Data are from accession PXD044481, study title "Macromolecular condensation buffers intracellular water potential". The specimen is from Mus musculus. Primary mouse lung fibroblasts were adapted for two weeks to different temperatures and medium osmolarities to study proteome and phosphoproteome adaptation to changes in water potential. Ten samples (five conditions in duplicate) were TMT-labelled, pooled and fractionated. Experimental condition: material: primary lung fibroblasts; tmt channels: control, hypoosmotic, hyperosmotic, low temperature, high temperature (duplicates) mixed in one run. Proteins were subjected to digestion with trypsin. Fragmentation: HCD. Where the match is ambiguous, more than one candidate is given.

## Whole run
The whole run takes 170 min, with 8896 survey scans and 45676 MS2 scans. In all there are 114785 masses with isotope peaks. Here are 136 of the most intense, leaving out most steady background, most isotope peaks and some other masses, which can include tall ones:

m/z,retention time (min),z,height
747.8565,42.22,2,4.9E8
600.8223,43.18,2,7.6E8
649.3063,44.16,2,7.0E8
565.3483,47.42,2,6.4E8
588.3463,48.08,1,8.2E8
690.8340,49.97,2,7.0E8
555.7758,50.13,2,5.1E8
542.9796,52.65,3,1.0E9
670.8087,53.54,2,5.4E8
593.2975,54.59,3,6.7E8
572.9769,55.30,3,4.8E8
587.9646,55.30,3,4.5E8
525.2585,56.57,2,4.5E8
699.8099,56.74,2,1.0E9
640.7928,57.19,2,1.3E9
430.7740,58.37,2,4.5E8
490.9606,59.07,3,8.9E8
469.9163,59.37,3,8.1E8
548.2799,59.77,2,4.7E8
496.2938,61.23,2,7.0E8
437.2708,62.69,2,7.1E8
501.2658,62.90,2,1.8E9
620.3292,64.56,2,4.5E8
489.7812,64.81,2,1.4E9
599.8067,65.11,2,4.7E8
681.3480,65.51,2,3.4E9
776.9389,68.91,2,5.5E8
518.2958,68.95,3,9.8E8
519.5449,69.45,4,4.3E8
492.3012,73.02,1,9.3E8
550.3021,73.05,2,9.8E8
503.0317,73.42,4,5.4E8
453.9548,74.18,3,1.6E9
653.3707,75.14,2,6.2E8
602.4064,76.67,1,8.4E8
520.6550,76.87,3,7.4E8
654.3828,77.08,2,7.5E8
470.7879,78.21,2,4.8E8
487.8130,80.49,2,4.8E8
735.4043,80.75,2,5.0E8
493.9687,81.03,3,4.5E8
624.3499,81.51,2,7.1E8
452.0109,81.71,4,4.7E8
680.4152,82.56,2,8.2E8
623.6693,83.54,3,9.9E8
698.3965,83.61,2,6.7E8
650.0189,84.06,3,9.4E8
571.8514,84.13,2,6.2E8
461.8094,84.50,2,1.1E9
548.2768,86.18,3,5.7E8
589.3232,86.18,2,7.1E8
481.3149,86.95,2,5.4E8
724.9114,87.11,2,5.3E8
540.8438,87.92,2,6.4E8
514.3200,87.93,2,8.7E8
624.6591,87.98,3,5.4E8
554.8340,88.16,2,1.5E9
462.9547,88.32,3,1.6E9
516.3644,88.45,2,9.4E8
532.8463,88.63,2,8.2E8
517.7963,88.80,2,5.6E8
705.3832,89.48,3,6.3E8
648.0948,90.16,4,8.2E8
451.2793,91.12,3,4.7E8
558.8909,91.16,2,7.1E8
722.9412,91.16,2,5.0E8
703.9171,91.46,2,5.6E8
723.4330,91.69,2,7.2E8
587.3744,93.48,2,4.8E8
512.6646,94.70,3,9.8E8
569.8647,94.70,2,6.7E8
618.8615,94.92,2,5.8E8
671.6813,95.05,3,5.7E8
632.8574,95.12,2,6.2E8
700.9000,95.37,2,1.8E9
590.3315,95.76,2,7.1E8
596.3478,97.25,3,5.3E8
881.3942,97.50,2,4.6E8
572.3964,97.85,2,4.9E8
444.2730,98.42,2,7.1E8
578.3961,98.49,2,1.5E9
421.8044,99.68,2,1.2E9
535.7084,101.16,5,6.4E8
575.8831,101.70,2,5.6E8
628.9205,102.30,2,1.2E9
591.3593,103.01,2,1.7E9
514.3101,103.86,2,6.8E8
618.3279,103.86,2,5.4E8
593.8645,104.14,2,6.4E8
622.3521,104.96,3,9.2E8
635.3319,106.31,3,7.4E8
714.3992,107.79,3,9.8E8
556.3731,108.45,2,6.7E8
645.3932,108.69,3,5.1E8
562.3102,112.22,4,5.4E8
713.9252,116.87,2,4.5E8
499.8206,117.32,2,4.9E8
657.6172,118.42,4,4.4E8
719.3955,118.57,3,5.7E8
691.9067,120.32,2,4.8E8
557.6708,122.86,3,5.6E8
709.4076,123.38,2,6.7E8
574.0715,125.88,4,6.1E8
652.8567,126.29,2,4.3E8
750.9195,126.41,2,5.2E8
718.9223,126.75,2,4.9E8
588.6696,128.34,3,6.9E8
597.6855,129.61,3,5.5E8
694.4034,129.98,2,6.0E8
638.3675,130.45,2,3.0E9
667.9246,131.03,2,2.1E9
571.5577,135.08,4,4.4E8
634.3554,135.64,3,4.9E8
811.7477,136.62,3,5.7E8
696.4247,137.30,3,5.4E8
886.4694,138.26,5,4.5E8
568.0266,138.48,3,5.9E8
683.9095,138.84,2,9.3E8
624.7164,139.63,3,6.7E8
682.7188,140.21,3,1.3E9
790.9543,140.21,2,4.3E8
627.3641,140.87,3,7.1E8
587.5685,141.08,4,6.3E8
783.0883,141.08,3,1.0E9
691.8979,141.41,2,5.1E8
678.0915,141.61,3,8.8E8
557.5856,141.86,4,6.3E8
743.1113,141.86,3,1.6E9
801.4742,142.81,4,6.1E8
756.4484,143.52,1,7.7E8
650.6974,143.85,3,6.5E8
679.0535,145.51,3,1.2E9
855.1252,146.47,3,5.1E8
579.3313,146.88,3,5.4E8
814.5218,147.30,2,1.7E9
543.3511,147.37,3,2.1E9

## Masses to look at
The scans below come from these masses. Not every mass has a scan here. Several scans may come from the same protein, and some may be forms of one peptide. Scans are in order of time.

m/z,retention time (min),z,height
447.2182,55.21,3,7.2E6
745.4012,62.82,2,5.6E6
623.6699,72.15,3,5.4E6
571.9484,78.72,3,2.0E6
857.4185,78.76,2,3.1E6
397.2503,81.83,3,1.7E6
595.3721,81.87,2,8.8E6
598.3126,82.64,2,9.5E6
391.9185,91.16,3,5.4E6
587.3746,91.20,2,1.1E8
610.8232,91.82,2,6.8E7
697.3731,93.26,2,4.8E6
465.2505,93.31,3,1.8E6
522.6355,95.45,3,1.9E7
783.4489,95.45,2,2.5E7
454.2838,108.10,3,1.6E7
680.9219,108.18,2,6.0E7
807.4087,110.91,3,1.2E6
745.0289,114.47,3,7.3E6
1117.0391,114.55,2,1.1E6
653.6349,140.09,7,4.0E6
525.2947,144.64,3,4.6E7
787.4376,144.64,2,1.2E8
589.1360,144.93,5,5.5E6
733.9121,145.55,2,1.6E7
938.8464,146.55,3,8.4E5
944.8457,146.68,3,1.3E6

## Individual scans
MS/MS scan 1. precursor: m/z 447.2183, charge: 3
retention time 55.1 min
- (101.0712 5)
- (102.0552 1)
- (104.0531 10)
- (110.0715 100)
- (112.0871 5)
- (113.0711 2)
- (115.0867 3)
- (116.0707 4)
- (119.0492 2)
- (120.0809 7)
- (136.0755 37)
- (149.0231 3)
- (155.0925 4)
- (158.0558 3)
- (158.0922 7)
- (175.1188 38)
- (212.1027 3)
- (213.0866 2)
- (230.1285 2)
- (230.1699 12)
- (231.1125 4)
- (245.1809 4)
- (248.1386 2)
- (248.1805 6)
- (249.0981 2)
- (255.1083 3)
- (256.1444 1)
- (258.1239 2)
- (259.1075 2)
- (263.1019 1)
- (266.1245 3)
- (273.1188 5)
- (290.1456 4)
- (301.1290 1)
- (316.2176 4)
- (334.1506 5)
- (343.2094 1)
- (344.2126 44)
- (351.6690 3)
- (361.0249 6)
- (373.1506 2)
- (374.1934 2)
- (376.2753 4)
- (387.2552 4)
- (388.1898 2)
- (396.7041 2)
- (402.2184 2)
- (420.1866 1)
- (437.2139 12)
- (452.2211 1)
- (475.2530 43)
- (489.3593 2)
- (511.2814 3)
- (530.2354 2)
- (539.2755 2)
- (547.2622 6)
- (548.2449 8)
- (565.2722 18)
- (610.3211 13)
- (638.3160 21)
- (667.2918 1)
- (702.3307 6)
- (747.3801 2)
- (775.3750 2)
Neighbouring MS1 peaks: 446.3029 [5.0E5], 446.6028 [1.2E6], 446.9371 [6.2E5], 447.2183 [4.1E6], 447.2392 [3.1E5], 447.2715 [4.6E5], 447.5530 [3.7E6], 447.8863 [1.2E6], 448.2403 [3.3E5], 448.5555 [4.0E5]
Putative IDs:
#1 (tmt)-NMYHQFDR, very high
From: Phosphatidylinositol-3,5-bisphosphate 3-phosphatase MTMR6 (Mtmr6, Q8VE11)
Assignments:
| m/z | ion |
|---|---|
| 175.1188 | y1 |
| 290.1456 | y2 |
| 437.2139 | y3 |
| 565.2722 | y4 |
| 702.3307 | y5 |
| 351.6690 | y5^2 |
| 344.2126 | b1 |
| 475.2530 | b2 |
| 638.3160 | b3 |
| 775.3750 | b4 |
| 388.1898 | b4^2 |
| 452.2211 | b5^2 |
| 158.0922 | y1-17 |
| 273.1188 | y2-17 |
| 420.1866 | y3-17 |
| 547.2622 | y4-18 |
| 548.2449 | y4-17 |
| 316.2176 | a1 |
| 610.3211 | a3 |
| 747.3801 | a4 |
| 263.1019 | internal FD |
| 266.1245 | internal HQ |
| 301.1290 | internal YH |
| 101.0712 | imm Q |
| 104.0531 | imm M |
| 110.0715 | imm H |
| 112.0871 | imm R-17 |
| 120.0809 | imm F |
| 136.0755 | imm Y |
| 230.1699 | whole tag |

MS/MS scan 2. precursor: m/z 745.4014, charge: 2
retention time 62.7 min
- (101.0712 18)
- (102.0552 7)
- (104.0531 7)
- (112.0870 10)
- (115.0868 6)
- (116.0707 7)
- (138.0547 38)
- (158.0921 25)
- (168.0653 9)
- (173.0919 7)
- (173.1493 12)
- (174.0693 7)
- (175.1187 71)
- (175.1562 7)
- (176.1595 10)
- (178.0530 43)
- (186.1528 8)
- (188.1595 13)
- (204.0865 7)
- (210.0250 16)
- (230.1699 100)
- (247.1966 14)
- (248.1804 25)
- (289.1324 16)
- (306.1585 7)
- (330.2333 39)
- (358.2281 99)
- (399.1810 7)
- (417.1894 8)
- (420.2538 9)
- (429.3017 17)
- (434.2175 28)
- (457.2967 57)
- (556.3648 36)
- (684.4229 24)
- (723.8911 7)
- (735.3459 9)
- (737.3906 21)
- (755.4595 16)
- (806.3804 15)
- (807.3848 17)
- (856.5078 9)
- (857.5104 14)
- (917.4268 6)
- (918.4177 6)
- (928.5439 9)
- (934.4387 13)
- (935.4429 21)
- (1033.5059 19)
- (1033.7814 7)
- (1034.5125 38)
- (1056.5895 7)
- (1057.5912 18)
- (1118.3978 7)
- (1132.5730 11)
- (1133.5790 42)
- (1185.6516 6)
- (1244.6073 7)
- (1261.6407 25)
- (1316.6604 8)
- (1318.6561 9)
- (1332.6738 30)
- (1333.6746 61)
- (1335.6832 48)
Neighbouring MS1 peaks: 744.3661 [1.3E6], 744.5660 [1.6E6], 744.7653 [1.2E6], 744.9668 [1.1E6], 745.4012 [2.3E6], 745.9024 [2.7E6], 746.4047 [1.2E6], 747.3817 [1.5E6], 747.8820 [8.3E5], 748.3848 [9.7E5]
Putative IDs:
#1 (tmt)-QVVQATAEQMR, very high
From: Ubiquitin-associated protein 2 (Ubap2, Q91VX2)
Assignments:
| m/z | ion |
|---|---|
| 175.1187 | y1 |
| 306.1585 | y2 |
| 434.2175 | y3 |
| 735.3459 | y6 |
| 806.3804 | y7 |
| 934.4387 | y8 |
| 1033.5059 | y9 |
| 1132.5730 | y10 |
| 358.2281 | b1 |
| 457.2967 | b2 |
| 556.3648 | b3 |
| 684.4229 | b4 |
| 755.4595 | b5 |
| 856.5078 | b6 |
| 1056.5895 | b8 |
| 158.0921 | y1-17 |
| 289.1324 | y2-17 |
| 417.1894 | y3-17 |
| 330.2333 | a1 |
| 429.3017 | a2 |
| 173.0919 | internal AT |
| 101.0712 | imm Q |
| 102.0552 | imm E |
| 104.0531 | imm M |
| 112.0870 | imm R-17 |
| 230.1699 | whole tag |

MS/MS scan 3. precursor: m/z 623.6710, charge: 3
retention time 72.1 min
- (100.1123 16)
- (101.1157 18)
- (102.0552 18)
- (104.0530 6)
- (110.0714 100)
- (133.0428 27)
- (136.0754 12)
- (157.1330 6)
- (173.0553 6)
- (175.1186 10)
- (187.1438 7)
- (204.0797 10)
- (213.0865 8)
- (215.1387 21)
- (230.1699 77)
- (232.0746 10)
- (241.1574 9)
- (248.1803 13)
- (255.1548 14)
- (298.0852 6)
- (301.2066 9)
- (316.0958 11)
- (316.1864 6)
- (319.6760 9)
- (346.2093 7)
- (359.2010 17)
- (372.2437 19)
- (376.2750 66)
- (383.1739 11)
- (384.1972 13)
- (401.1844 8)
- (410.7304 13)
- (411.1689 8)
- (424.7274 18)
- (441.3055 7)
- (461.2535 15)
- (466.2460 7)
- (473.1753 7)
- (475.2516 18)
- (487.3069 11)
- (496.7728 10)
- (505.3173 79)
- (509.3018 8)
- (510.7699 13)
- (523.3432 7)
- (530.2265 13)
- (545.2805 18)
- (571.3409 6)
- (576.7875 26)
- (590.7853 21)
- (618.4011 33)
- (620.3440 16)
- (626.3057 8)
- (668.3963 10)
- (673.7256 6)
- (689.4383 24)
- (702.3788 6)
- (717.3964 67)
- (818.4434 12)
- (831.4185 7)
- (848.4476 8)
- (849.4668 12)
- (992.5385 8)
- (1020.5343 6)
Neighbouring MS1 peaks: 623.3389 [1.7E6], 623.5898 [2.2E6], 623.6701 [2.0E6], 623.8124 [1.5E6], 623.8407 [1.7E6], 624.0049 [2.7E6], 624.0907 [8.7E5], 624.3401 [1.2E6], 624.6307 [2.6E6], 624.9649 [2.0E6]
Putative IDs:
#1 (tmt)-RTTMETAC(cam)ALEK(tmt), very high
From: F-box only protein 22 (Fbxo22, Q78JE5)
Assignments:
| m/z | ion |
|---|---|
| 376.2750 | y1 |
| 505.3173 | y2 |
| 618.4011 | y3 |
| 689.4383 | y4 |
| 849.4668 | y5 |
| 848.4476 | b5 |
| 424.7274 | b5^2 |
| 475.2516 | b6^2 |
| 1020.5343 | b7 |
| 510.7699 | b7^2 |
| 590.7853 | b8^2 |
| 626.3057 | b9^2 |
| 487.3069 | y2-18 |
| 571.3409 | b3-17 |
| 702.3788 | b4-17 |
| 831.4185 | b5-17 |
| 466.2460 | b6-18^2 |
| 992.5385 | a7 |
| 102.0552 | imm E |
| 104.0530 | imm M |
| 133.0428 | imm C(cam) |
| 230.1699 | whole tag |

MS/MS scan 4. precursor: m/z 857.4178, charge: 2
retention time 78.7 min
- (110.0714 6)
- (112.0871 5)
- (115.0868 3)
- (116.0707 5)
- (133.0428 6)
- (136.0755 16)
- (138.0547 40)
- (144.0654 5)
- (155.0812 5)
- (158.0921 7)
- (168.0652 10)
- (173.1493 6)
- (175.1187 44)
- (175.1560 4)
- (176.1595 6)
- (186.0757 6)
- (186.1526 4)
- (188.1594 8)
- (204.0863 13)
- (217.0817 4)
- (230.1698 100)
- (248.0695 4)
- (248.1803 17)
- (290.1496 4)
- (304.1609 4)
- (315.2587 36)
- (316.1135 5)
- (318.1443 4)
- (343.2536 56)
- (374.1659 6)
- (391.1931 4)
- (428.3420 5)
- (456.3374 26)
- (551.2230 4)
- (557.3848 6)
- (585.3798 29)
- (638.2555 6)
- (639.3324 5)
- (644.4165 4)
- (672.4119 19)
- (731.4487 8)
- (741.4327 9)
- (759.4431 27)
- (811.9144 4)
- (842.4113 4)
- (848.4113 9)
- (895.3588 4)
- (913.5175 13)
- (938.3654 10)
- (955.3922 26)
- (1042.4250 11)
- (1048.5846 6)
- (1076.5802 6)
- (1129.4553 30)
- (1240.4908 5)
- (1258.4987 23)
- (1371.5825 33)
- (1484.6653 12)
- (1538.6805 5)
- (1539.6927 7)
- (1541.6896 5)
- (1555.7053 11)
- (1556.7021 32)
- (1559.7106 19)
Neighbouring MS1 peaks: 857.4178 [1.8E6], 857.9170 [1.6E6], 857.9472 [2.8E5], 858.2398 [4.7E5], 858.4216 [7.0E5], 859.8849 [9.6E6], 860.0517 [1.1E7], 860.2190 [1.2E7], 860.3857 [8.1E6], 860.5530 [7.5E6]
Putative IDs:
#1 (tmt)-LLESSPGYSC(cam)SER, very high
From: Integral membrane protein GPR180 (Gpr180, Q8BPS4)
Assignments:
| m/z | ion |
|---|---|
| 175.1187 | y1 |
| 304.1609 | y2 |
| 391.1931 | y3 |
| 551.2230 | y4 |
| 638.2555 | y5 |
| 955.3922 | y8 |
| 1042.4250 | y9 |
| 1129.4553 | y10 |
| 1258.4987 | y11 |
| 1371.5825 | y12 |
| 343.2536 | b1 |
| 456.3374 | b2 |
| 585.3798 | b3 |
| 672.4119 | b4 |
| 759.4431 | b5 |
| 913.5175 | b7 |
| 1076.5802 | b8 |
| 158.0921 | y1-17 |
| 374.1659 | y3-17 |
| 938.3654 | y8-17 |
| 1240.4908 | y11-18 |
| 741.4327 | b5-18 |
| 315.2587 | a1 |
| 428.3420 | a2 |
| 557.3848 | a3 |
| 644.4165 | a4 |
| 731.4487 | a5 |
| 1048.5846 | a8 |
| 848.4113 | parent-18^2 |
| 155.0812 | internal PG |
| 217.0817 | internal ES |
| 248.0695 | internal SC(cam) |
| 318.1443 | internal PGY |
| 112.0871 | imm R-17 |
| 133.0428 | imm C(cam) |
| 136.0755 | imm Y |
| 230.1698 | whole tag |

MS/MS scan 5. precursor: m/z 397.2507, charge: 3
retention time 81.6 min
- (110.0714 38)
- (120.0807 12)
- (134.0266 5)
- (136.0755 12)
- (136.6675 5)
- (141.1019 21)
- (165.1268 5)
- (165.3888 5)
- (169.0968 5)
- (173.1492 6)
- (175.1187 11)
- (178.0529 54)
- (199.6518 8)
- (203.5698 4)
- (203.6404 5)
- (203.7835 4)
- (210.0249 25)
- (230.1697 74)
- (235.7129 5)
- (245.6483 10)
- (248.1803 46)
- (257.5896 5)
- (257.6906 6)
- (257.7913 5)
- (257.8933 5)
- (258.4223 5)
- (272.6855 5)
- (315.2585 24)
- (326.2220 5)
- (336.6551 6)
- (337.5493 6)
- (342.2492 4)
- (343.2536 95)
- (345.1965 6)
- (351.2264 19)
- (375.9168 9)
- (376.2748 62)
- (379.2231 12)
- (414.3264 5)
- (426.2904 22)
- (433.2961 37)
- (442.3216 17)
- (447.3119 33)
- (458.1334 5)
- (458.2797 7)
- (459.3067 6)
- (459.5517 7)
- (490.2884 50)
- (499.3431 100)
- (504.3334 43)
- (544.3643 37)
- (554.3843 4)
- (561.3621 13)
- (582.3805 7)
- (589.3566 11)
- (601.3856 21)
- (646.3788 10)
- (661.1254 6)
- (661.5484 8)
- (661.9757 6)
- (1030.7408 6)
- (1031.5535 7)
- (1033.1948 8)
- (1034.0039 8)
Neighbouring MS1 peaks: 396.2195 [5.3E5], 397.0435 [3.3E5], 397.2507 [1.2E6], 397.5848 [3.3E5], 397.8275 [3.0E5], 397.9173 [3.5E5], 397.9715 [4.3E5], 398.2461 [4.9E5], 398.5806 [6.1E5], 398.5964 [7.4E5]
Putative IDs:
#1 (tmt)-LM(ox)VPAGK(tmt), high
From: Dehydrogenase/reductase SDR family member 1 (Dhrs1, Q99L04)
Assignments:
| m/z | ion |
|---|---|
| 376.2748 | y1 |
| 433.2961 | y2 |
| 504.3334 | y3 |
| 601.3856 | y4 |
| 343.2536 | b1 |
| 490.2884 | b2 |
| 589.3566 | b3 |
| 426.2904 | b2-64 |
| 315.2585 | a1 |
| 561.3621 | a3 |
| 375.9168 | parent-64^3 |
| 230.1697 | whole tag |

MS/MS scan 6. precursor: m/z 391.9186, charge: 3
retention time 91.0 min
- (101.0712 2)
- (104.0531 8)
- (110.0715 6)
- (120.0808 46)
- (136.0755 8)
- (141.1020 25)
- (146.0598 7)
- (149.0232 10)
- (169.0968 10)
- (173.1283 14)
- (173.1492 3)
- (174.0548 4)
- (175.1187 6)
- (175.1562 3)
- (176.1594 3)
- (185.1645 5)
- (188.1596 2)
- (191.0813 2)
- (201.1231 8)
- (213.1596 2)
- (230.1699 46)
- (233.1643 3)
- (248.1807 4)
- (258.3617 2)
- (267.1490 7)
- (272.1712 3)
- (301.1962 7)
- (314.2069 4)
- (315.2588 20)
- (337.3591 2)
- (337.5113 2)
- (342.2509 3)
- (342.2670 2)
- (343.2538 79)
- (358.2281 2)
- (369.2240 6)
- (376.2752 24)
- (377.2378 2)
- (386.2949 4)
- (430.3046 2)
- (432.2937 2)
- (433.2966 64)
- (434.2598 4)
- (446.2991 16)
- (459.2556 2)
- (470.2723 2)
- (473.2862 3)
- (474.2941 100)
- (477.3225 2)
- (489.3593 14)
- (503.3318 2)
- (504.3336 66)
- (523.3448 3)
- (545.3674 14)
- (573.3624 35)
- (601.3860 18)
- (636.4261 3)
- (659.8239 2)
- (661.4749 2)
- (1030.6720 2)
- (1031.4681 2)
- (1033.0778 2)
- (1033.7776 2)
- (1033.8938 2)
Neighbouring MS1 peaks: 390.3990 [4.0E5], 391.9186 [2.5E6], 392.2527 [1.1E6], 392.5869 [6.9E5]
Compared with scan 5, this peptide measures about 16.00 Da lighter. The peaks in common include that scan's b1, y1, y2, y3 and y4. Moved by the same mass: that scan's b2 to 474.2941, b3 to 573.3624.
Putative IDs:
#1 (tmt)-LMVPAGK(tmt), very high
From: Dehydrogenase/reductase SDR family member 1 (Dhrs1, Q99L04)
Assignments:
| m/z | ion |
|---|---|
| 376.2752 | y1 |
| 433.2966 | y2 |
| 504.3336 | y3 |
| 601.3860 | y4 |
| 301.1962 | y4^2 |
| 343.2538 | b1 |
| 474.2941 | b2 |
| 573.3624 | b3 |
| 315.2588 | a1 |
| 446.2991 | a2 |
| 545.3674 | a3 |
| 141.1020 | internal PA-28 |
| 169.0968 | internal PA |
| 104.0531 | imm M |
| 230.1699 | whole tag |

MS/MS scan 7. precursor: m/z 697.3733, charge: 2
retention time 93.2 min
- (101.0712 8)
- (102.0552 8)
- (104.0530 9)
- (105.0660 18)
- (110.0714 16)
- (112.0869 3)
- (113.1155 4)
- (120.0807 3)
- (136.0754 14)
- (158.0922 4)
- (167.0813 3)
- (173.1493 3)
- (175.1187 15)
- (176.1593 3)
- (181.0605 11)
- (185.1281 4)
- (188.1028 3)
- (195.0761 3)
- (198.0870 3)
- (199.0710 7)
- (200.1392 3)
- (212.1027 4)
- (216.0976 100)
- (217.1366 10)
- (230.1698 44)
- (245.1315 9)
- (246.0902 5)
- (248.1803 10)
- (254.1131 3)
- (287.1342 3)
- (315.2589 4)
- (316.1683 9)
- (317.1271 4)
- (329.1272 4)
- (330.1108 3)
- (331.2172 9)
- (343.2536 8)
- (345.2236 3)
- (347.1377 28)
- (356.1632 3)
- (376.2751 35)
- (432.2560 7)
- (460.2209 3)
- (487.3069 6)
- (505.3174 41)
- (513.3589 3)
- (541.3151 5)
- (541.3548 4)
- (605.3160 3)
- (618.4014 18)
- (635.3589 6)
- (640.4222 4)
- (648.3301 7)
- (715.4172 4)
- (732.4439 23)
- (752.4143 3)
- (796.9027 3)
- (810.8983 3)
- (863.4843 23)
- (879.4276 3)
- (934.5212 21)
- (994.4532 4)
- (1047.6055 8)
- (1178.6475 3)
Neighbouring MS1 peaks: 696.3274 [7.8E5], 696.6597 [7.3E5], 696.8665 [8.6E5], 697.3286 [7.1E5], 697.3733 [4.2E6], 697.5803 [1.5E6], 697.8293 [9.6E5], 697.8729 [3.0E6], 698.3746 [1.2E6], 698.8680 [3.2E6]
Putative IDs:
#1 SQMLAMNIEK(tmt), very high
From: Eukaryotic translation initiation factor 3 subunit E (Eif3e, P60229)
Assignments:
| m/z | ion |
|---|---|
| 376.2751 | y1 |
| 505.3174 | y2 |
| 618.4014 | y3 |
| 732.4439 | y4 |
| 863.4843 | y5 |
| 934.5212 | y6 |
| 1047.6055 | y7 |
| 1178.6475 | y8 |
| 216.0976 | b2 |
| 347.1377 | b3 |
| 460.2209 | b4 |
| 487.3069 | y2-18 |
| 715.4172 | y4-17 |
| 198.0870 | b2-18 |
| 199.0710 | b2-17 |
| 329.1272 | b3-18 |
| 330.1108 | b3-17 |
| 188.1028 | a2 |
| 185.1281 | internal LA |
| 217.1366 | internal ML-28 |
| 245.1315 | internal ML |
| 246.0902 | internal MN |
| 316.1683 | internal MLA |
| 317.1271 | internal AMN |
| 101.0712 | imm Q |
| 102.0552 | imm E |
| 104.0530 | imm M |
| 230.1698 | whole tag |

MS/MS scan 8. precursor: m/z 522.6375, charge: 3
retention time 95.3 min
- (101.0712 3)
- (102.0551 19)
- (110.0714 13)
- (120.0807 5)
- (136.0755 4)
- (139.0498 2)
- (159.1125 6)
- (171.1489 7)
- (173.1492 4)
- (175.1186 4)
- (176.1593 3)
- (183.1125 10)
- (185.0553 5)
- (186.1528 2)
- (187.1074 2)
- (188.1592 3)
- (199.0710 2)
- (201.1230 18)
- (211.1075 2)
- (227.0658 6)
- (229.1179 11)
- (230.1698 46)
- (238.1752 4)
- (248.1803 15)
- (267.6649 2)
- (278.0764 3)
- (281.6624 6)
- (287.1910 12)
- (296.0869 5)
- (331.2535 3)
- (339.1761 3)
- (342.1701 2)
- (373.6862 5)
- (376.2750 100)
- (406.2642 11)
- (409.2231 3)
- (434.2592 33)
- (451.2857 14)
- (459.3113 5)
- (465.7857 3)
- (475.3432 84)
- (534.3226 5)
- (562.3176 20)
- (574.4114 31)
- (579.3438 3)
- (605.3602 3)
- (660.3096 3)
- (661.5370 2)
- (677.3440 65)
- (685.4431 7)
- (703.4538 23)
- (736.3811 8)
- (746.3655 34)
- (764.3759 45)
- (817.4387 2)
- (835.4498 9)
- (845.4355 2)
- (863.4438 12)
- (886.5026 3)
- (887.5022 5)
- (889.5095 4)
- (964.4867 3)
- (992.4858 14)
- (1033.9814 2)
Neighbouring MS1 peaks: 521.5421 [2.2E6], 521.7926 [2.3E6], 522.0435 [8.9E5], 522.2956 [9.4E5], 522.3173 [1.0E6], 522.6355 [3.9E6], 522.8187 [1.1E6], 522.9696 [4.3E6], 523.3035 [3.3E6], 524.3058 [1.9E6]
Putative IDs:
#1 (tmt)-GFQDSVEVVK(tmt), very high
From: Keratinocyte-associated transmembrane protein 2 (Kct2, Q8K201) (or a close relative)
Assignments:
| m/z | ion |
|---|---|
| 376.2750 | y1 |
| 475.3432 | y2 |
| 238.1752 | y2^2 |
| 574.4114 | y3 |
| 703.4538 | y4 |
| 287.1910 | b1 |
| 434.2592 | b2 |
| 562.3176 | b3 |
| 677.3440 | b4 |
| 764.3759 | b5 |
| 863.4438 | b6 |
| 992.4858 | b7 |
| 685.4431 | y4-18 |
| 746.3655 | b5-18 |
| 845.4355 | b6-18 |
| 406.2642 | a2 |
| 534.3226 | a3 |
| 736.3811 | a5 |
| 835.4498 | a6 |
| 964.4867 | a7 |
| 159.1125 | internal SV-28 |
| 187.1074 | internal SV |
| 201.1230 | internal VE-28 |
| 211.1075 | internal VE-18 |
| 229.1179 | internal VE |
| 101.0712 | imm Q |
| 102.0551 | imm E |
| 120.0807 | imm F |
| 230.1698 | whole tag |

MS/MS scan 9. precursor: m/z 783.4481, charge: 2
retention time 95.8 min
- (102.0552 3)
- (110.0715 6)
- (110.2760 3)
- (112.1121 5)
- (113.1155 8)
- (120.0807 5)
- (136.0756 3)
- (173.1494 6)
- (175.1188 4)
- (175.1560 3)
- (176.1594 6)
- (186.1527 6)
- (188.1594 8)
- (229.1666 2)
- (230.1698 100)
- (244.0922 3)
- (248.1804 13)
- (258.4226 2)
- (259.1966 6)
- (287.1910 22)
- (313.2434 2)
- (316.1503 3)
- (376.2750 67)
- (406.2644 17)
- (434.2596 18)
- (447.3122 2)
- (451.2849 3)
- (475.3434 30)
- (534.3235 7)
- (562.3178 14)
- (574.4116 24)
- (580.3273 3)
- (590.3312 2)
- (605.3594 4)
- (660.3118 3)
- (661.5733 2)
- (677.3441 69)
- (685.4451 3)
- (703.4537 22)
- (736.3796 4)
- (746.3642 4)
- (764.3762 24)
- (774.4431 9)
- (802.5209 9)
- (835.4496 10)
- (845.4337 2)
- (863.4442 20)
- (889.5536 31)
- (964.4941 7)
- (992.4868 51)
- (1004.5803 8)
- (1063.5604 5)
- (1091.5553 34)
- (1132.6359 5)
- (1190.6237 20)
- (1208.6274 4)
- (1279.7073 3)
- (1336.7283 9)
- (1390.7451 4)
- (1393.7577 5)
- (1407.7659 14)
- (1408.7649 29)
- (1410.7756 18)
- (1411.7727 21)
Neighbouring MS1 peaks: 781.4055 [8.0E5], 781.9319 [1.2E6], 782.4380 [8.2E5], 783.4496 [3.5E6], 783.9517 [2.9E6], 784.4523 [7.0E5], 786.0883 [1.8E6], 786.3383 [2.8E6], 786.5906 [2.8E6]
The same neutral mass as scan 8, in a different charge state. The peaks in common include that scan's b4, b5, b6, b7, y1, y2, y3 and y4.
Putative IDs:
#1 (tmt)-GFQDSVEVVK(tmt), very high
From: Keratinocyte-associated transmembrane protein 2 (Kct2, Q8K201) (or a close relative)
Assignments:
| m/z | ion |
|---|---|
| 376.2750 | y1 |
| 475.3434 | y2 |
| 574.4116 | y3 |
| 703.4537 | y4 |
| 802.5209 | y5 |
| 889.5536 | y6 |
| 1004.5803 | y7 |
| 1132.6359 | y8 |
| 1279.7073 | y9 |
| 287.1910 | b1 |
| 434.2596 | b2 |
| 562.3178 | b3 |
| 677.3441 | b4 |
| 764.3762 | b5 |
| 863.4442 | b6 |
| 992.4868 | b7 |
| 1091.5553 | b8 |
| 1190.6237 | b9 |
| 685.4451 | y4-18 |
| 660.3118 | b4-17 |
| 746.3642 | b5-18 |
| 845.4337 | b6-18 |
| 259.1966 | a1 |
| 406.2644 | a2 |
| 534.3235 | a3 |
| 736.3796 | a5 |
| 835.4496 | a6 |
| 964.4941 | a7 |
| 1063.5604 | a8 |
| 774.4431 | parent-18^2 |
| 244.0922 | internal QD |
| 316.1503 | internal SVE |
| 102.0552 | imm E |
| 120.0807 | imm F |
| 230.1698 | whole tag |

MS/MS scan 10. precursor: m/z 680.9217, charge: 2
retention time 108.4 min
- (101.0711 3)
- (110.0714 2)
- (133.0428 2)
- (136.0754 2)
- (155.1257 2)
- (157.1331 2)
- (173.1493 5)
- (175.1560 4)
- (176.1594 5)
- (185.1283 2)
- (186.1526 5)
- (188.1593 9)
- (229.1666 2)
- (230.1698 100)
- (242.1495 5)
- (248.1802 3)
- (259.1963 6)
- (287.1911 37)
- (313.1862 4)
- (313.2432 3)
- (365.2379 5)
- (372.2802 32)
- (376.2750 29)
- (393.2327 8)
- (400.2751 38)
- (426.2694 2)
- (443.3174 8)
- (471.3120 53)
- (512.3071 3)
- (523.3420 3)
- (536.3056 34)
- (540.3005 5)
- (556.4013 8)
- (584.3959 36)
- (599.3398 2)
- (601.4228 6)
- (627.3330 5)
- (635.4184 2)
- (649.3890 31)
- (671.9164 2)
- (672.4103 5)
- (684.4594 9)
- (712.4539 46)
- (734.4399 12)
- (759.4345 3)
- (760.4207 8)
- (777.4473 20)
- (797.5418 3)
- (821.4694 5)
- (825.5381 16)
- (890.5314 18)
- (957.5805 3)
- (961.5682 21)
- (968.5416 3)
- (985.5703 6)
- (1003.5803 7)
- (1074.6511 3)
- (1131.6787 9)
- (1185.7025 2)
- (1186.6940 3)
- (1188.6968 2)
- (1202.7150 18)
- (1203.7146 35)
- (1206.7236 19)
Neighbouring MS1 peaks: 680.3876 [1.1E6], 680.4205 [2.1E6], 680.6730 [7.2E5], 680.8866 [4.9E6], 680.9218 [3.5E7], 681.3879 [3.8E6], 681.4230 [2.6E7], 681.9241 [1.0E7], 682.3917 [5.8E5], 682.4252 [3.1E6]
Putative IDs:
#1 (tmt)-GIALQLC(cam)K(tmt), very high
From: Dehydrogenase/reductase SDR family member 1 (Dhrs1, Q99L04)
Assignments:
| m/z | ion |
|---|---|
| 376.2750 | y1 |
| 536.3056 | y2 |
| 649.3890 | y3 |
| 777.4473 | y4 |
| 890.5314 | y5 |
| 961.5682 | y6 |
| 1074.6511 | y7 |
| 287.1911 | b1 |
| 400.2751 | b2 |
| 471.3120 | b3 |
| 584.3959 | b4 |
| 712.4539 | b5 |
| 825.5381 | b6 |
| 985.5703 | b7 |
| 759.4345 | y4-18 |
| 760.4207 | y4-17 |
| 968.5416 | b7-17 |
| 259.1963 | a1 |
| 372.2802 | a2 |
| 443.3174 | a3 |
| 556.4013 | a4 |
| 684.4594 | a5 |
| 797.5418 | a6 |
| 671.9164 | parent-18^2 |
| 672.4103 | parent-17^2 |
| 157.1331 | internal IA-28 |
| 185.1283 | internal IA |
| 242.1495 | internal LQ |
| 313.1862 | internal ALQ |
| 426.2694 | internal IALQ |
| 101.0711 | imm Q |
| 133.0428 | imm C(cam) |
| 230.1698 | whole tag |

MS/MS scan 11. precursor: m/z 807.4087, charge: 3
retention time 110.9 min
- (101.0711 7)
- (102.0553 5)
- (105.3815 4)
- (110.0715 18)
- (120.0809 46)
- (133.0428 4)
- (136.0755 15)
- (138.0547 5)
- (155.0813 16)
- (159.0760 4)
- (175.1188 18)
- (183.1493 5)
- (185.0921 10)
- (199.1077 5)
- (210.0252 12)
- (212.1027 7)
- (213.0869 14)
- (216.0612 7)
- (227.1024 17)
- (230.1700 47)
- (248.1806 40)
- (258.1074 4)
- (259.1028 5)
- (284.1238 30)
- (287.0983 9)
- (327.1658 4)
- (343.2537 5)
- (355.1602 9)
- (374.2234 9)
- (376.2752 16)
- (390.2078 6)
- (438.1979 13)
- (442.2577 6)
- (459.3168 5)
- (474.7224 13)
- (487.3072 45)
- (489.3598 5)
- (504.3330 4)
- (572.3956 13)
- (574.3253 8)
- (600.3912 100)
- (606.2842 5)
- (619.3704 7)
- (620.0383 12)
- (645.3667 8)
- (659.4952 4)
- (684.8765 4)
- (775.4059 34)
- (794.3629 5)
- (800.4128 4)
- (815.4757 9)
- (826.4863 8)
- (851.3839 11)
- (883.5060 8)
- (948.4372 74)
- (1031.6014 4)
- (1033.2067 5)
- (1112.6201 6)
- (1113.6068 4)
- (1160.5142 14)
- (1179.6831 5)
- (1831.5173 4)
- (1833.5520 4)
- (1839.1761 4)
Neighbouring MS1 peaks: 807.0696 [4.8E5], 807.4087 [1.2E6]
Putative IDs:
#1 (tmt)-GSLIPEGATGFPDPGSTSENTR at M+1, high
From: Dedicator of cytokinesis protein 11 (Dock11, A2AF47)
Assignments:
| m/z | ion |
|---|---|
| 175.1188 | y1 |
| 390.2078 | y3 |
| 606.2842 | y5 |
| 794.3629 | y7 |
| 851.3839 | y8 |
| 948.4372 | y9 |
| 474.7224 | y9^2 |
| 1160.5142 | y11 |
| 374.2234 | b2 |
| 487.3072 | b3 |
| 600.3912 | b4 |
| 826.4863 | b6 |
| 883.5060 | b7 |
| 1112.6201 | b10 |
| 459.3168 | a3 |
| 572.3956 | a4 |
| 155.0813 | internal PG |
| 159.0760 | internal TG |
| 185.0921 | internal PD-28 |
| 199.1077 | internal PE-28 |
| 213.0869 | internal PD |
| 227.1024 | internal PE |
| 258.1074 | internal EGA |
| 284.1238 | internal PEG |
| 355.1602 | internal PEGA |
| 102.0553 | imm E |
| 120.0809 | imm F |
| 230.1700 | whole tag |

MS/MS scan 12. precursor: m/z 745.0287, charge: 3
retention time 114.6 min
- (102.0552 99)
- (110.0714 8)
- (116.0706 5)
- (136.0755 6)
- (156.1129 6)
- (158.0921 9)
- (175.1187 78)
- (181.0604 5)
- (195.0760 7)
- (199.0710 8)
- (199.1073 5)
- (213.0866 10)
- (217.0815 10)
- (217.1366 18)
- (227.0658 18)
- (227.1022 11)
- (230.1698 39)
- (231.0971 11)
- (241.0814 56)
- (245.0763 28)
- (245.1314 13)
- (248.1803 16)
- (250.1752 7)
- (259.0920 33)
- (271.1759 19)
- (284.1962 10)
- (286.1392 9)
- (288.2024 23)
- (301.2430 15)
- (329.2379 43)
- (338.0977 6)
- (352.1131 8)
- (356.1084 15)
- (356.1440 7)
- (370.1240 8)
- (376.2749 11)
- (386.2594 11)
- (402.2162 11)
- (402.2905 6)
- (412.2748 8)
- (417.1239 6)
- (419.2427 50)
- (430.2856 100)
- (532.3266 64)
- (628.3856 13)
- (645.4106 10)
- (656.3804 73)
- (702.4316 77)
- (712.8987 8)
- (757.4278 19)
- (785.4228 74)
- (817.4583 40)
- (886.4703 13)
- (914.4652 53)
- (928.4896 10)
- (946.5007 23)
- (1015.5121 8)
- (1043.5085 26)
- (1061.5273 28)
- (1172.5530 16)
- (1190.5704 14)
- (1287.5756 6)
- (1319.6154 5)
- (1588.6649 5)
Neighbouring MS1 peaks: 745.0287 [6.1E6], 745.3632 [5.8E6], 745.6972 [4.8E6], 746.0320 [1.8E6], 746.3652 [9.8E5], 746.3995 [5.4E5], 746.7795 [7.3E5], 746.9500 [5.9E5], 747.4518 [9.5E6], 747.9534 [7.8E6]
Putative IDs:
#1 (tmt)-VTPEEEEEDEDGIIMIR, very high
From: Sodium/hydrogen exchanger 1 (Slc9a1, Q61165)
Assignments:
| m/z | ion |
|---|---|
| 175.1187 | y1 |
| 288.2024 | y2 |
| 419.2427 | y3 |
| 532.3266 | y4 |
| 645.4106 | y5 |
| 702.4316 | y6 |
| 817.4583 | y7 |
| 946.5007 | y8 |
| 1061.5273 | y9 |
| 1190.5704 | y10 |
| 1319.6154 | y11 |
| 329.2379 | b1 |
| 430.2856 | b2 |
| 656.3804 | b4 |
| 785.4228 | b5 |
| 914.4652 | b6 |
| 1043.5085 | b7 |
| 1172.5530 | b8 |
| 1287.5756 | b9 |
| 1588.6649 | b12 |
| 158.0921 | y1-17 |
| 271.1759 | y2-17 |
| 402.2162 | y3-17 |
| 628.3856 | y5-17 |
| 928.4896 | y8-18 |
| 412.2748 | b2-18 |
| 301.2430 | a1 |
| 402.2905 | a2 |
| 757.4278 | a5 |
| 886.4703 | a6 |
| 1015.5121 | a7 |
| 199.1073 | internal TP |
| 217.0815 | internal ED-28 |
| 217.1366 | internal IM-28 |
| 227.0658 | internal ED-18 |
| 227.1022 | internal PE |
| 231.0971 | internal EE-28 |
| 241.0814 | internal EE-18 |
| 245.0763 | internal ED |
| 245.1314 | internal IM |
| 259.0920 | internal EE |
| 284.1962 | internal GII |
| 286.1392 | internal DGI |
| 356.1440 | internal PEE |
| 417.1239 | internal DEDG |
| 102.0552 | imm E |
| 230.1698 | whole tag |

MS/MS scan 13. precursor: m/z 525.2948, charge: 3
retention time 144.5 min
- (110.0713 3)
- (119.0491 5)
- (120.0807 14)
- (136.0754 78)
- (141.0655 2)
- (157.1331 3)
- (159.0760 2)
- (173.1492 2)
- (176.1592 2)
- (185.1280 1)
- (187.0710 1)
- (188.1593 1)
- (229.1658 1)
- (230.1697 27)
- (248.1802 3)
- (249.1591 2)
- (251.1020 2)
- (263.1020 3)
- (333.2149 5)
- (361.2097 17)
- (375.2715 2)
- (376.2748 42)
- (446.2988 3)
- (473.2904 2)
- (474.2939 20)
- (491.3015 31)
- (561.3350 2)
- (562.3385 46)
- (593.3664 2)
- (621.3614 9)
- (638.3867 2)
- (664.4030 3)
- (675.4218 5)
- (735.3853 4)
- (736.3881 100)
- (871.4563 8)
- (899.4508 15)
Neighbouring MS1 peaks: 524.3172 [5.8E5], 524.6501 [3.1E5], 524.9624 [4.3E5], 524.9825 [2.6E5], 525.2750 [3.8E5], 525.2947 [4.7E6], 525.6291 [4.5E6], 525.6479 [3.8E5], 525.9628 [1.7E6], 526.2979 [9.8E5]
Putative IDs:
#1 (tmt)-MLFDYLADK(tmt), very high
From: Eukaryotic translation initiation factor 3 subunit E (Eif3e, P60229)
Assignments:
| m/z | ion |
|---|---|
| 376.2748 | y1 |
| 491.3015 | y2 |
| 562.3385 | y3 |
| 675.4218 | y4 |
| 361.2097 | b1 |
| 474.2939 | b2 |
| 621.3614 | b3 |
| 736.3881 | b4 |
| 899.4508 | b5 |
| 473.2904 | y2-18 |
| 333.2149 | a1 |
| 446.2988 | a2 |
| 593.3664 | a3 |
| 871.4563 | a5 |
| 157.1331 | internal LA-28 |
| 159.0760 | internal AD-28 |
| 185.1280 | internal LA |
| 187.0710 | internal AD |
| 263.1020 | internal FD |
| 120.0807 | imm F |
| 136.0754 | imm Y |
| 230.1697 | whole tag |

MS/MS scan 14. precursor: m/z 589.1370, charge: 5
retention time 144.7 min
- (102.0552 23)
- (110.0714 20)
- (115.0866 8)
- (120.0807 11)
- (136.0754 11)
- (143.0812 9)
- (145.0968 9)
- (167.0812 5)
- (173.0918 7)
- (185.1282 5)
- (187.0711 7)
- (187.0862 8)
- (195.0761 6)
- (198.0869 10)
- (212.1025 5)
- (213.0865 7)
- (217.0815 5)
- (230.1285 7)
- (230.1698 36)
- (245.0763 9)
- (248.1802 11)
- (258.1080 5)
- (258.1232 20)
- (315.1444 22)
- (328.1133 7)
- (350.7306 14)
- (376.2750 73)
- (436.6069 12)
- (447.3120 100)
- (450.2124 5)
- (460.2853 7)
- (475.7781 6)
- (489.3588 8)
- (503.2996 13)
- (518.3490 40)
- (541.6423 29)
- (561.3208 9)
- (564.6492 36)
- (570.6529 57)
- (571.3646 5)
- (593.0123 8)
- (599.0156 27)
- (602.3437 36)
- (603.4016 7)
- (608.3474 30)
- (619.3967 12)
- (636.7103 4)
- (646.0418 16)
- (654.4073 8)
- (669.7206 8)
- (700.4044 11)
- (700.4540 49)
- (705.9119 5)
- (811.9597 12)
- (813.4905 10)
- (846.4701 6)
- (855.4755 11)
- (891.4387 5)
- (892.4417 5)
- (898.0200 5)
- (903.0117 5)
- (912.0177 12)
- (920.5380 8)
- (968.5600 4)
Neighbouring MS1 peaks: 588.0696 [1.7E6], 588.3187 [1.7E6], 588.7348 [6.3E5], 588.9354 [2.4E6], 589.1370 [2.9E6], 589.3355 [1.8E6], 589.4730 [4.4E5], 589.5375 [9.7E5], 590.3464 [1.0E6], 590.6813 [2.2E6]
Putative IDs:
#1 (tmt)-VLEELHK(tmt)AEDSLLAADETAAK(tmt) at M+1, very high
From: Tropomyosin 1, alpha (Tpm1, F8WID5)
Assignments:
| m/z | ion |
|---|---|
| 376.2750 | y1 |
| 447.3120 | y2 |
| 518.3490 | y3 |
| 619.3967 | y4 |
| 571.3646 | b3 |
| 700.4044 | b4 |
| 813.4905 | b5 |
| 475.7781 | b6^2 |
| 654.4073 | b7^2 |
| 436.6069 | b7^3 |
| 460.2853 | b8^3 |
| 503.2996 | b9^3 |
| 811.9597 | b10^2 |
| 541.6423 | b10^3 |
| 855.4755 | b11^2 |
| 570.6529 | b11^3 |
| 912.0177 | b12^2 |
| 608.3474 | b12^3 |
| 968.5600 | b13^2 |
| 646.0418 | b13^3 |
| 669.7206 | b14^3 |
| 846.4701 | b11-18^2 |
| 903.0117 | b12-18^2 |
| 115.0866 | internal AA-28 |
| 143.0812 | internal AA |
| 145.0968 | internal TA-28 |
| 173.0918 | internal TA |
| 185.1282 | internal LA |
| 187.0711 | internal AD |
| 217.0815 | internal ED-28 |
| 245.0763 | internal ED |
| 258.1080 | internal AAD |
| 102.0552 | imm E |
| 110.0714 | imm H |
| 230.1698 | whole tag |

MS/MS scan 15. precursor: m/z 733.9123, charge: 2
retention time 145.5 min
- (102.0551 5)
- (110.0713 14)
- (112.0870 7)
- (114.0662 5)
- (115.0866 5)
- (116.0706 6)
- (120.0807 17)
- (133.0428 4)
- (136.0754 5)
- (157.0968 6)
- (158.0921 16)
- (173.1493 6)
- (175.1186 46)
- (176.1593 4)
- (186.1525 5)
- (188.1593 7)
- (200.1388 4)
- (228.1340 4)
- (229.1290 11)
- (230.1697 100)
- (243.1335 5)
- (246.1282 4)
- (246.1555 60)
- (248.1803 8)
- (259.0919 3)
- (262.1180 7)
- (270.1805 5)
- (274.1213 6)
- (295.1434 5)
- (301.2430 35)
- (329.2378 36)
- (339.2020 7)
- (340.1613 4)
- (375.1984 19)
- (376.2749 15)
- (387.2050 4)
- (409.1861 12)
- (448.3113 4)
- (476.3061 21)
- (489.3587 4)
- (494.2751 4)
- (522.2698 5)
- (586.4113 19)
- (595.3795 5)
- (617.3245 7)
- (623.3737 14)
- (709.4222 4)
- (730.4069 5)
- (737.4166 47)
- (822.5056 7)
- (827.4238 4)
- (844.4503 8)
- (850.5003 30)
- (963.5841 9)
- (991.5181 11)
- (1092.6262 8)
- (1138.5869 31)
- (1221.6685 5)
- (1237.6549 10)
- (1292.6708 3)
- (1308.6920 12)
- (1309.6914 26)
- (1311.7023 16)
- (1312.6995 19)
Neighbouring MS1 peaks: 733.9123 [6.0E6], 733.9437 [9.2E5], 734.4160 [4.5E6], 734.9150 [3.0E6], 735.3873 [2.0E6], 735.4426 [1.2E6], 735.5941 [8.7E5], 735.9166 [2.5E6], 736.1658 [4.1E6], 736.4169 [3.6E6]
Putative IDs:
#1 (tmt)-VFFNILEEAR, very high
From: Mitochondrial chaperone BCS1 (Bcs1l, Q9CZP5)
Assignments:
| m/z | ion |
|---|---|
| 175.1186 | y1 |
| 246.1555 | y2 |
| 375.1984 | y3 |
| 617.3245 | y5 |
| 730.4069 | y6 |
| 844.4503 | y7 |
| 991.5181 | y8 |
| 1138.5869 | y9 |
| 329.2378 | b1 |
| 476.3061 | b2 |
| 623.3737 | b3 |
| 737.4166 | b4 |
| 850.5003 | b5 |
| 963.5841 | b6 |
| 1092.6262 | b7 |
| 1221.6685 | b8 |
| 158.0921 | y1-17 |
| 229.1290 | y2-17 |
| 827.4238 | y7-17 |
| 301.2430 | a1 |
| 448.3113 | a2 |
| 595.3795 | a3 |
| 709.4222 | a4 |
| 822.5056 | a5 |
| 200.1388 | internal NI-28 |
| 228.1340 | internal NI |
| 243.1335 | internal LE |
| 259.0919 | internal EE |
| 262.1180 | internal FN |
| 295.1434 | internal FF |
| 409.1861 | internal FFN |
| 522.2698 | internal FFNI |
| 102.0551 | imm E |
| 112.0870 | imm R-17 |
| 120.0807 | imm F |
| 230.1697 | whole tag |

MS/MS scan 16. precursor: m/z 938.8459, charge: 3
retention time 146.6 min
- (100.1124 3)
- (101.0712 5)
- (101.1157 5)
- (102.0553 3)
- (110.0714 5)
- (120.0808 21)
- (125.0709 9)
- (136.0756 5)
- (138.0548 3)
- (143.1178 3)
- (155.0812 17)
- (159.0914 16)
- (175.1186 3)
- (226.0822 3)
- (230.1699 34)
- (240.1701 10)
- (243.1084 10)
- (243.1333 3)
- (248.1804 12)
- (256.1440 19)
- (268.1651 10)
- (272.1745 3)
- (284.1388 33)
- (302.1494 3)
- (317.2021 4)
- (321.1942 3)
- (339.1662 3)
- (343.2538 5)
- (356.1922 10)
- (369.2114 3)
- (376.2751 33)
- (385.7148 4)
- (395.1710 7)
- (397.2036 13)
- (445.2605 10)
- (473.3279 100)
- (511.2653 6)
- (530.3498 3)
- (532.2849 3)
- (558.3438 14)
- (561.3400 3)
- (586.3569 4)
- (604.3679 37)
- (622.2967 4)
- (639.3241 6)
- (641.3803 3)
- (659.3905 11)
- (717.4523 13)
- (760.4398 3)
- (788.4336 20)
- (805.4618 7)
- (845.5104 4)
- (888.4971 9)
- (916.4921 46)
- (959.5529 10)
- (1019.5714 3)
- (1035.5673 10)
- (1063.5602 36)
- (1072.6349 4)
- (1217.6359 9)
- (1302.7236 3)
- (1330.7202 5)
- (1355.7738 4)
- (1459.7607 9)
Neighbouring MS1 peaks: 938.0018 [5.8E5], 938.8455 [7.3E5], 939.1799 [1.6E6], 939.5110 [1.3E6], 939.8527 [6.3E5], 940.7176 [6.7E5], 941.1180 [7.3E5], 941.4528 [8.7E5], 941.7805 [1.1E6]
Putative IDs:
#1 (tmt)-SQLTEQFPGIEPWLNQIMPK(tmt), very high
From: Malignant T-cell-amplified sequence 2 (Mcts2, Q9CQ21)
Assignments:
| m/z | ion |
|---|---|
| 376.2751 | y1 |
| 473.3279 | y2 |
| 604.3679 | y3 |
| 717.4523 | y4 |
| 845.5104 | y5 |
| 959.5529 | y6 |
| 1072.6349 | y7 |
| 1355.7738 | y9 |
| 317.2021 | b1 |
| 445.2605 | b2 |
| 558.3438 | b3 |
| 659.3905 | b4 |
| 788.4336 | b5 |
| 916.4921 | b6 |
| 1063.5602 | b7 |
| 1217.6359 | b9 |
| 1330.7202 | b10 |
| 1459.7607 | b11 |
| 586.3569 | y3-18 |
| 641.3803 | b4-18 |
| 530.3498 | a3 |
| 760.4398 | a5 |
| 888.4971 | a6 |
| 1035.5673 | a7 |
| 1302.7236 | a10 |
| 155.0812 | internal PG |
| 243.1084 | internal NQ |
| 243.1333 | internal IE |
| 256.1440 | internal PW-28 |
| 268.1651 | internal PGI |
| 284.1388 | internal PW |
| 302.1494 | internal FPG |
| 356.1922 | internal LNQ |
| 511.2653 | internal PWLN |
| 639.3241 | internal PWLNQ |
| 101.0712 | imm Q |
| 102.0553 | imm E |
| 120.0808 | imm F |
| 159.0914 | imm W |
| 230.1699 | whole tag |

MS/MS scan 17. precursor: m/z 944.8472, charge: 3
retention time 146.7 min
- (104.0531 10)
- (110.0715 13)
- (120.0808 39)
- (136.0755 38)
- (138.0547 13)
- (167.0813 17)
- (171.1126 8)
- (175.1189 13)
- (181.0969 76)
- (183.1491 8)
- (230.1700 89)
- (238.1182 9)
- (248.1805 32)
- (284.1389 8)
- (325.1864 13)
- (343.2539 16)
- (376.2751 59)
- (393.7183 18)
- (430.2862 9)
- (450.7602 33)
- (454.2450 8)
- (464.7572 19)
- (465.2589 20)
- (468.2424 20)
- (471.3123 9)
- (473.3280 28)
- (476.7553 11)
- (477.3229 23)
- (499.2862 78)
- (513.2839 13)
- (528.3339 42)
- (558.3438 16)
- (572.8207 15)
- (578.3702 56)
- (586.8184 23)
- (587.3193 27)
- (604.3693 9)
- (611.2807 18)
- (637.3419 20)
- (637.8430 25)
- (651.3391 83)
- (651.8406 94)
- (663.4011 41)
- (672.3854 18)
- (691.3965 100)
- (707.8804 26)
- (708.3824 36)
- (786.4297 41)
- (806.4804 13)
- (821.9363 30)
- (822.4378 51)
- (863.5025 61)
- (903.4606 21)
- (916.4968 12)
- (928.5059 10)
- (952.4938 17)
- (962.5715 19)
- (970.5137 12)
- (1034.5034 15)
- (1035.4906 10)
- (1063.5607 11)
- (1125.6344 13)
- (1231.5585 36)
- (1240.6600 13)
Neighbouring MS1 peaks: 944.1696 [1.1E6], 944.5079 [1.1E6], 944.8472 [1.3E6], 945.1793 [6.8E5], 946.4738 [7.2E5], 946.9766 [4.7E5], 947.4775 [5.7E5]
Putative IDs:
#1 (tmt)-SQLTEQFP(ox)GIEPWLNQIMPK(tmt) at M+2, very low
From: Malignant T-cell-amplified sequence 2 (Mcts2, Q9CQ21), if the peptide is right
Assignments:
| m/z | ion |
|---|---|
| 376.2751 | y1 |
| 473.3280 | y2 |
| 604.3693 | y3 |
| 558.3438 | b3 |
| 916.4968 | b6 |
| 1063.5607 | b7 |
| 104.0531 | imm M |
| 120.0808 | imm F |
| 230.1700 | whole tag |

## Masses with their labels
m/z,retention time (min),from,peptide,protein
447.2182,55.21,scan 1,(tmt)-NMYHQFDR,Mtmr6
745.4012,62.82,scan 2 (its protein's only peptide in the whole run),(tmt)-QVVQATAEQMR,Ubap2 (rests on one peptide)
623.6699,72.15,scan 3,(tmt)-RTTMETAC(cam)ALEK(tmt),Fbxo22
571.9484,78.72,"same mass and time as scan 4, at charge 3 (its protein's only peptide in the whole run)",(tmt)-LLESSPGYSC(cam)SER,Gpr180 (rests on one peptide)
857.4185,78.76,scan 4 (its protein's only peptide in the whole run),(tmt)-LLESSPGYSC(cam)SER,Gpr180 (rests on one peptide)
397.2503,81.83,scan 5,(tmt)-LM(ox)VPAGK(tmt),Dhrs1
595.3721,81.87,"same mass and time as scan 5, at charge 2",(tmt)-LM(ox)VPAGK(tmt),Dhrs1
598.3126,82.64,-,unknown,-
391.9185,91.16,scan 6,(tmt)-LMVPAGK(tmt),Dhrs1
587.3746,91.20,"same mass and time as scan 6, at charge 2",(tmt)-LMVPAGK(tmt),Dhrs1
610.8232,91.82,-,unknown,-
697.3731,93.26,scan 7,SQMLAMNIEK(tmt),Eif3e
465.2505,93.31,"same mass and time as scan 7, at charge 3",SQMLAMNIEK(tmt),Eif3e
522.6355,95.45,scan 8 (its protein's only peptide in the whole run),(tmt)-GFQDSVEVVK(tmt),Kct2 (or a close relative) (rests on one peptide)
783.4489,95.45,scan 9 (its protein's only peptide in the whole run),(tmt)-GFQDSVEVVK(tmt),Kct2 (or a close relative) (rests on one peptide)
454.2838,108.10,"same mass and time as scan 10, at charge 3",(tmt)-GIALQLC(cam)K(tmt),Dhrs1
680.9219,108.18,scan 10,(tmt)-GIALQLC(cam)K(tmt),Dhrs1
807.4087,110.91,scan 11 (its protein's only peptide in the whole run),(tmt)-GSLIPEGATGFPDPGSTSENTR at M+1,Dock11 (rests on one peptide)
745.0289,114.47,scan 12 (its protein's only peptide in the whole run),(tmt)-VTPEEEEEDEDGIIMIR,Slc9a1 (rests on one peptide)
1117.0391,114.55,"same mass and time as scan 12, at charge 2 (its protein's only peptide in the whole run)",(tmt)-VTPEEEEEDEDGIIMIR,Slc9a1 (rests on one peptide)
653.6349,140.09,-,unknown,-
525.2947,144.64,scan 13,(tmt)-MLFDYLADK(tmt),Eif3e
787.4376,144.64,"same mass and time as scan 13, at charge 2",(tmt)-MLFDYLADK(tmt),Eif3e
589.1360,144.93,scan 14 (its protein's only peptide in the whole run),(tmt)-VLEELHK(tmt)AEDSLLAADETAAK(tmt) at M+1,Tpm1 (rests on one peptide)
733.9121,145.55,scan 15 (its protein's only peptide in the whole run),(tmt)-VFFNILEEAR,Bcs1l (rests on one peptide)
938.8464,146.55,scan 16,(tmt)-SQLTEQFPGIEPWLNQIMPK(tmt),Mcts2
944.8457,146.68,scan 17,(tmt)-SQLTEQFP(ox)GIEPWLNQIMPK(tmt) at M+2 (only a guess),"Mcts2, if the peptide is right"

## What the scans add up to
- Scans 5, 6 and 10: 2 peptides of Dehydrogenase/reductase SDR family member 1 (Dhrs1, Q99L04). These scans cover residues 22-29 and 137-143 of its 313 residues.
- Scans 7 and 13: 2 peptides of Eukaryotic translation initiation factor 3 subunit E (Eif3e, P60229). These scans cover residues 112-120 and 415-424 of its 445 residues.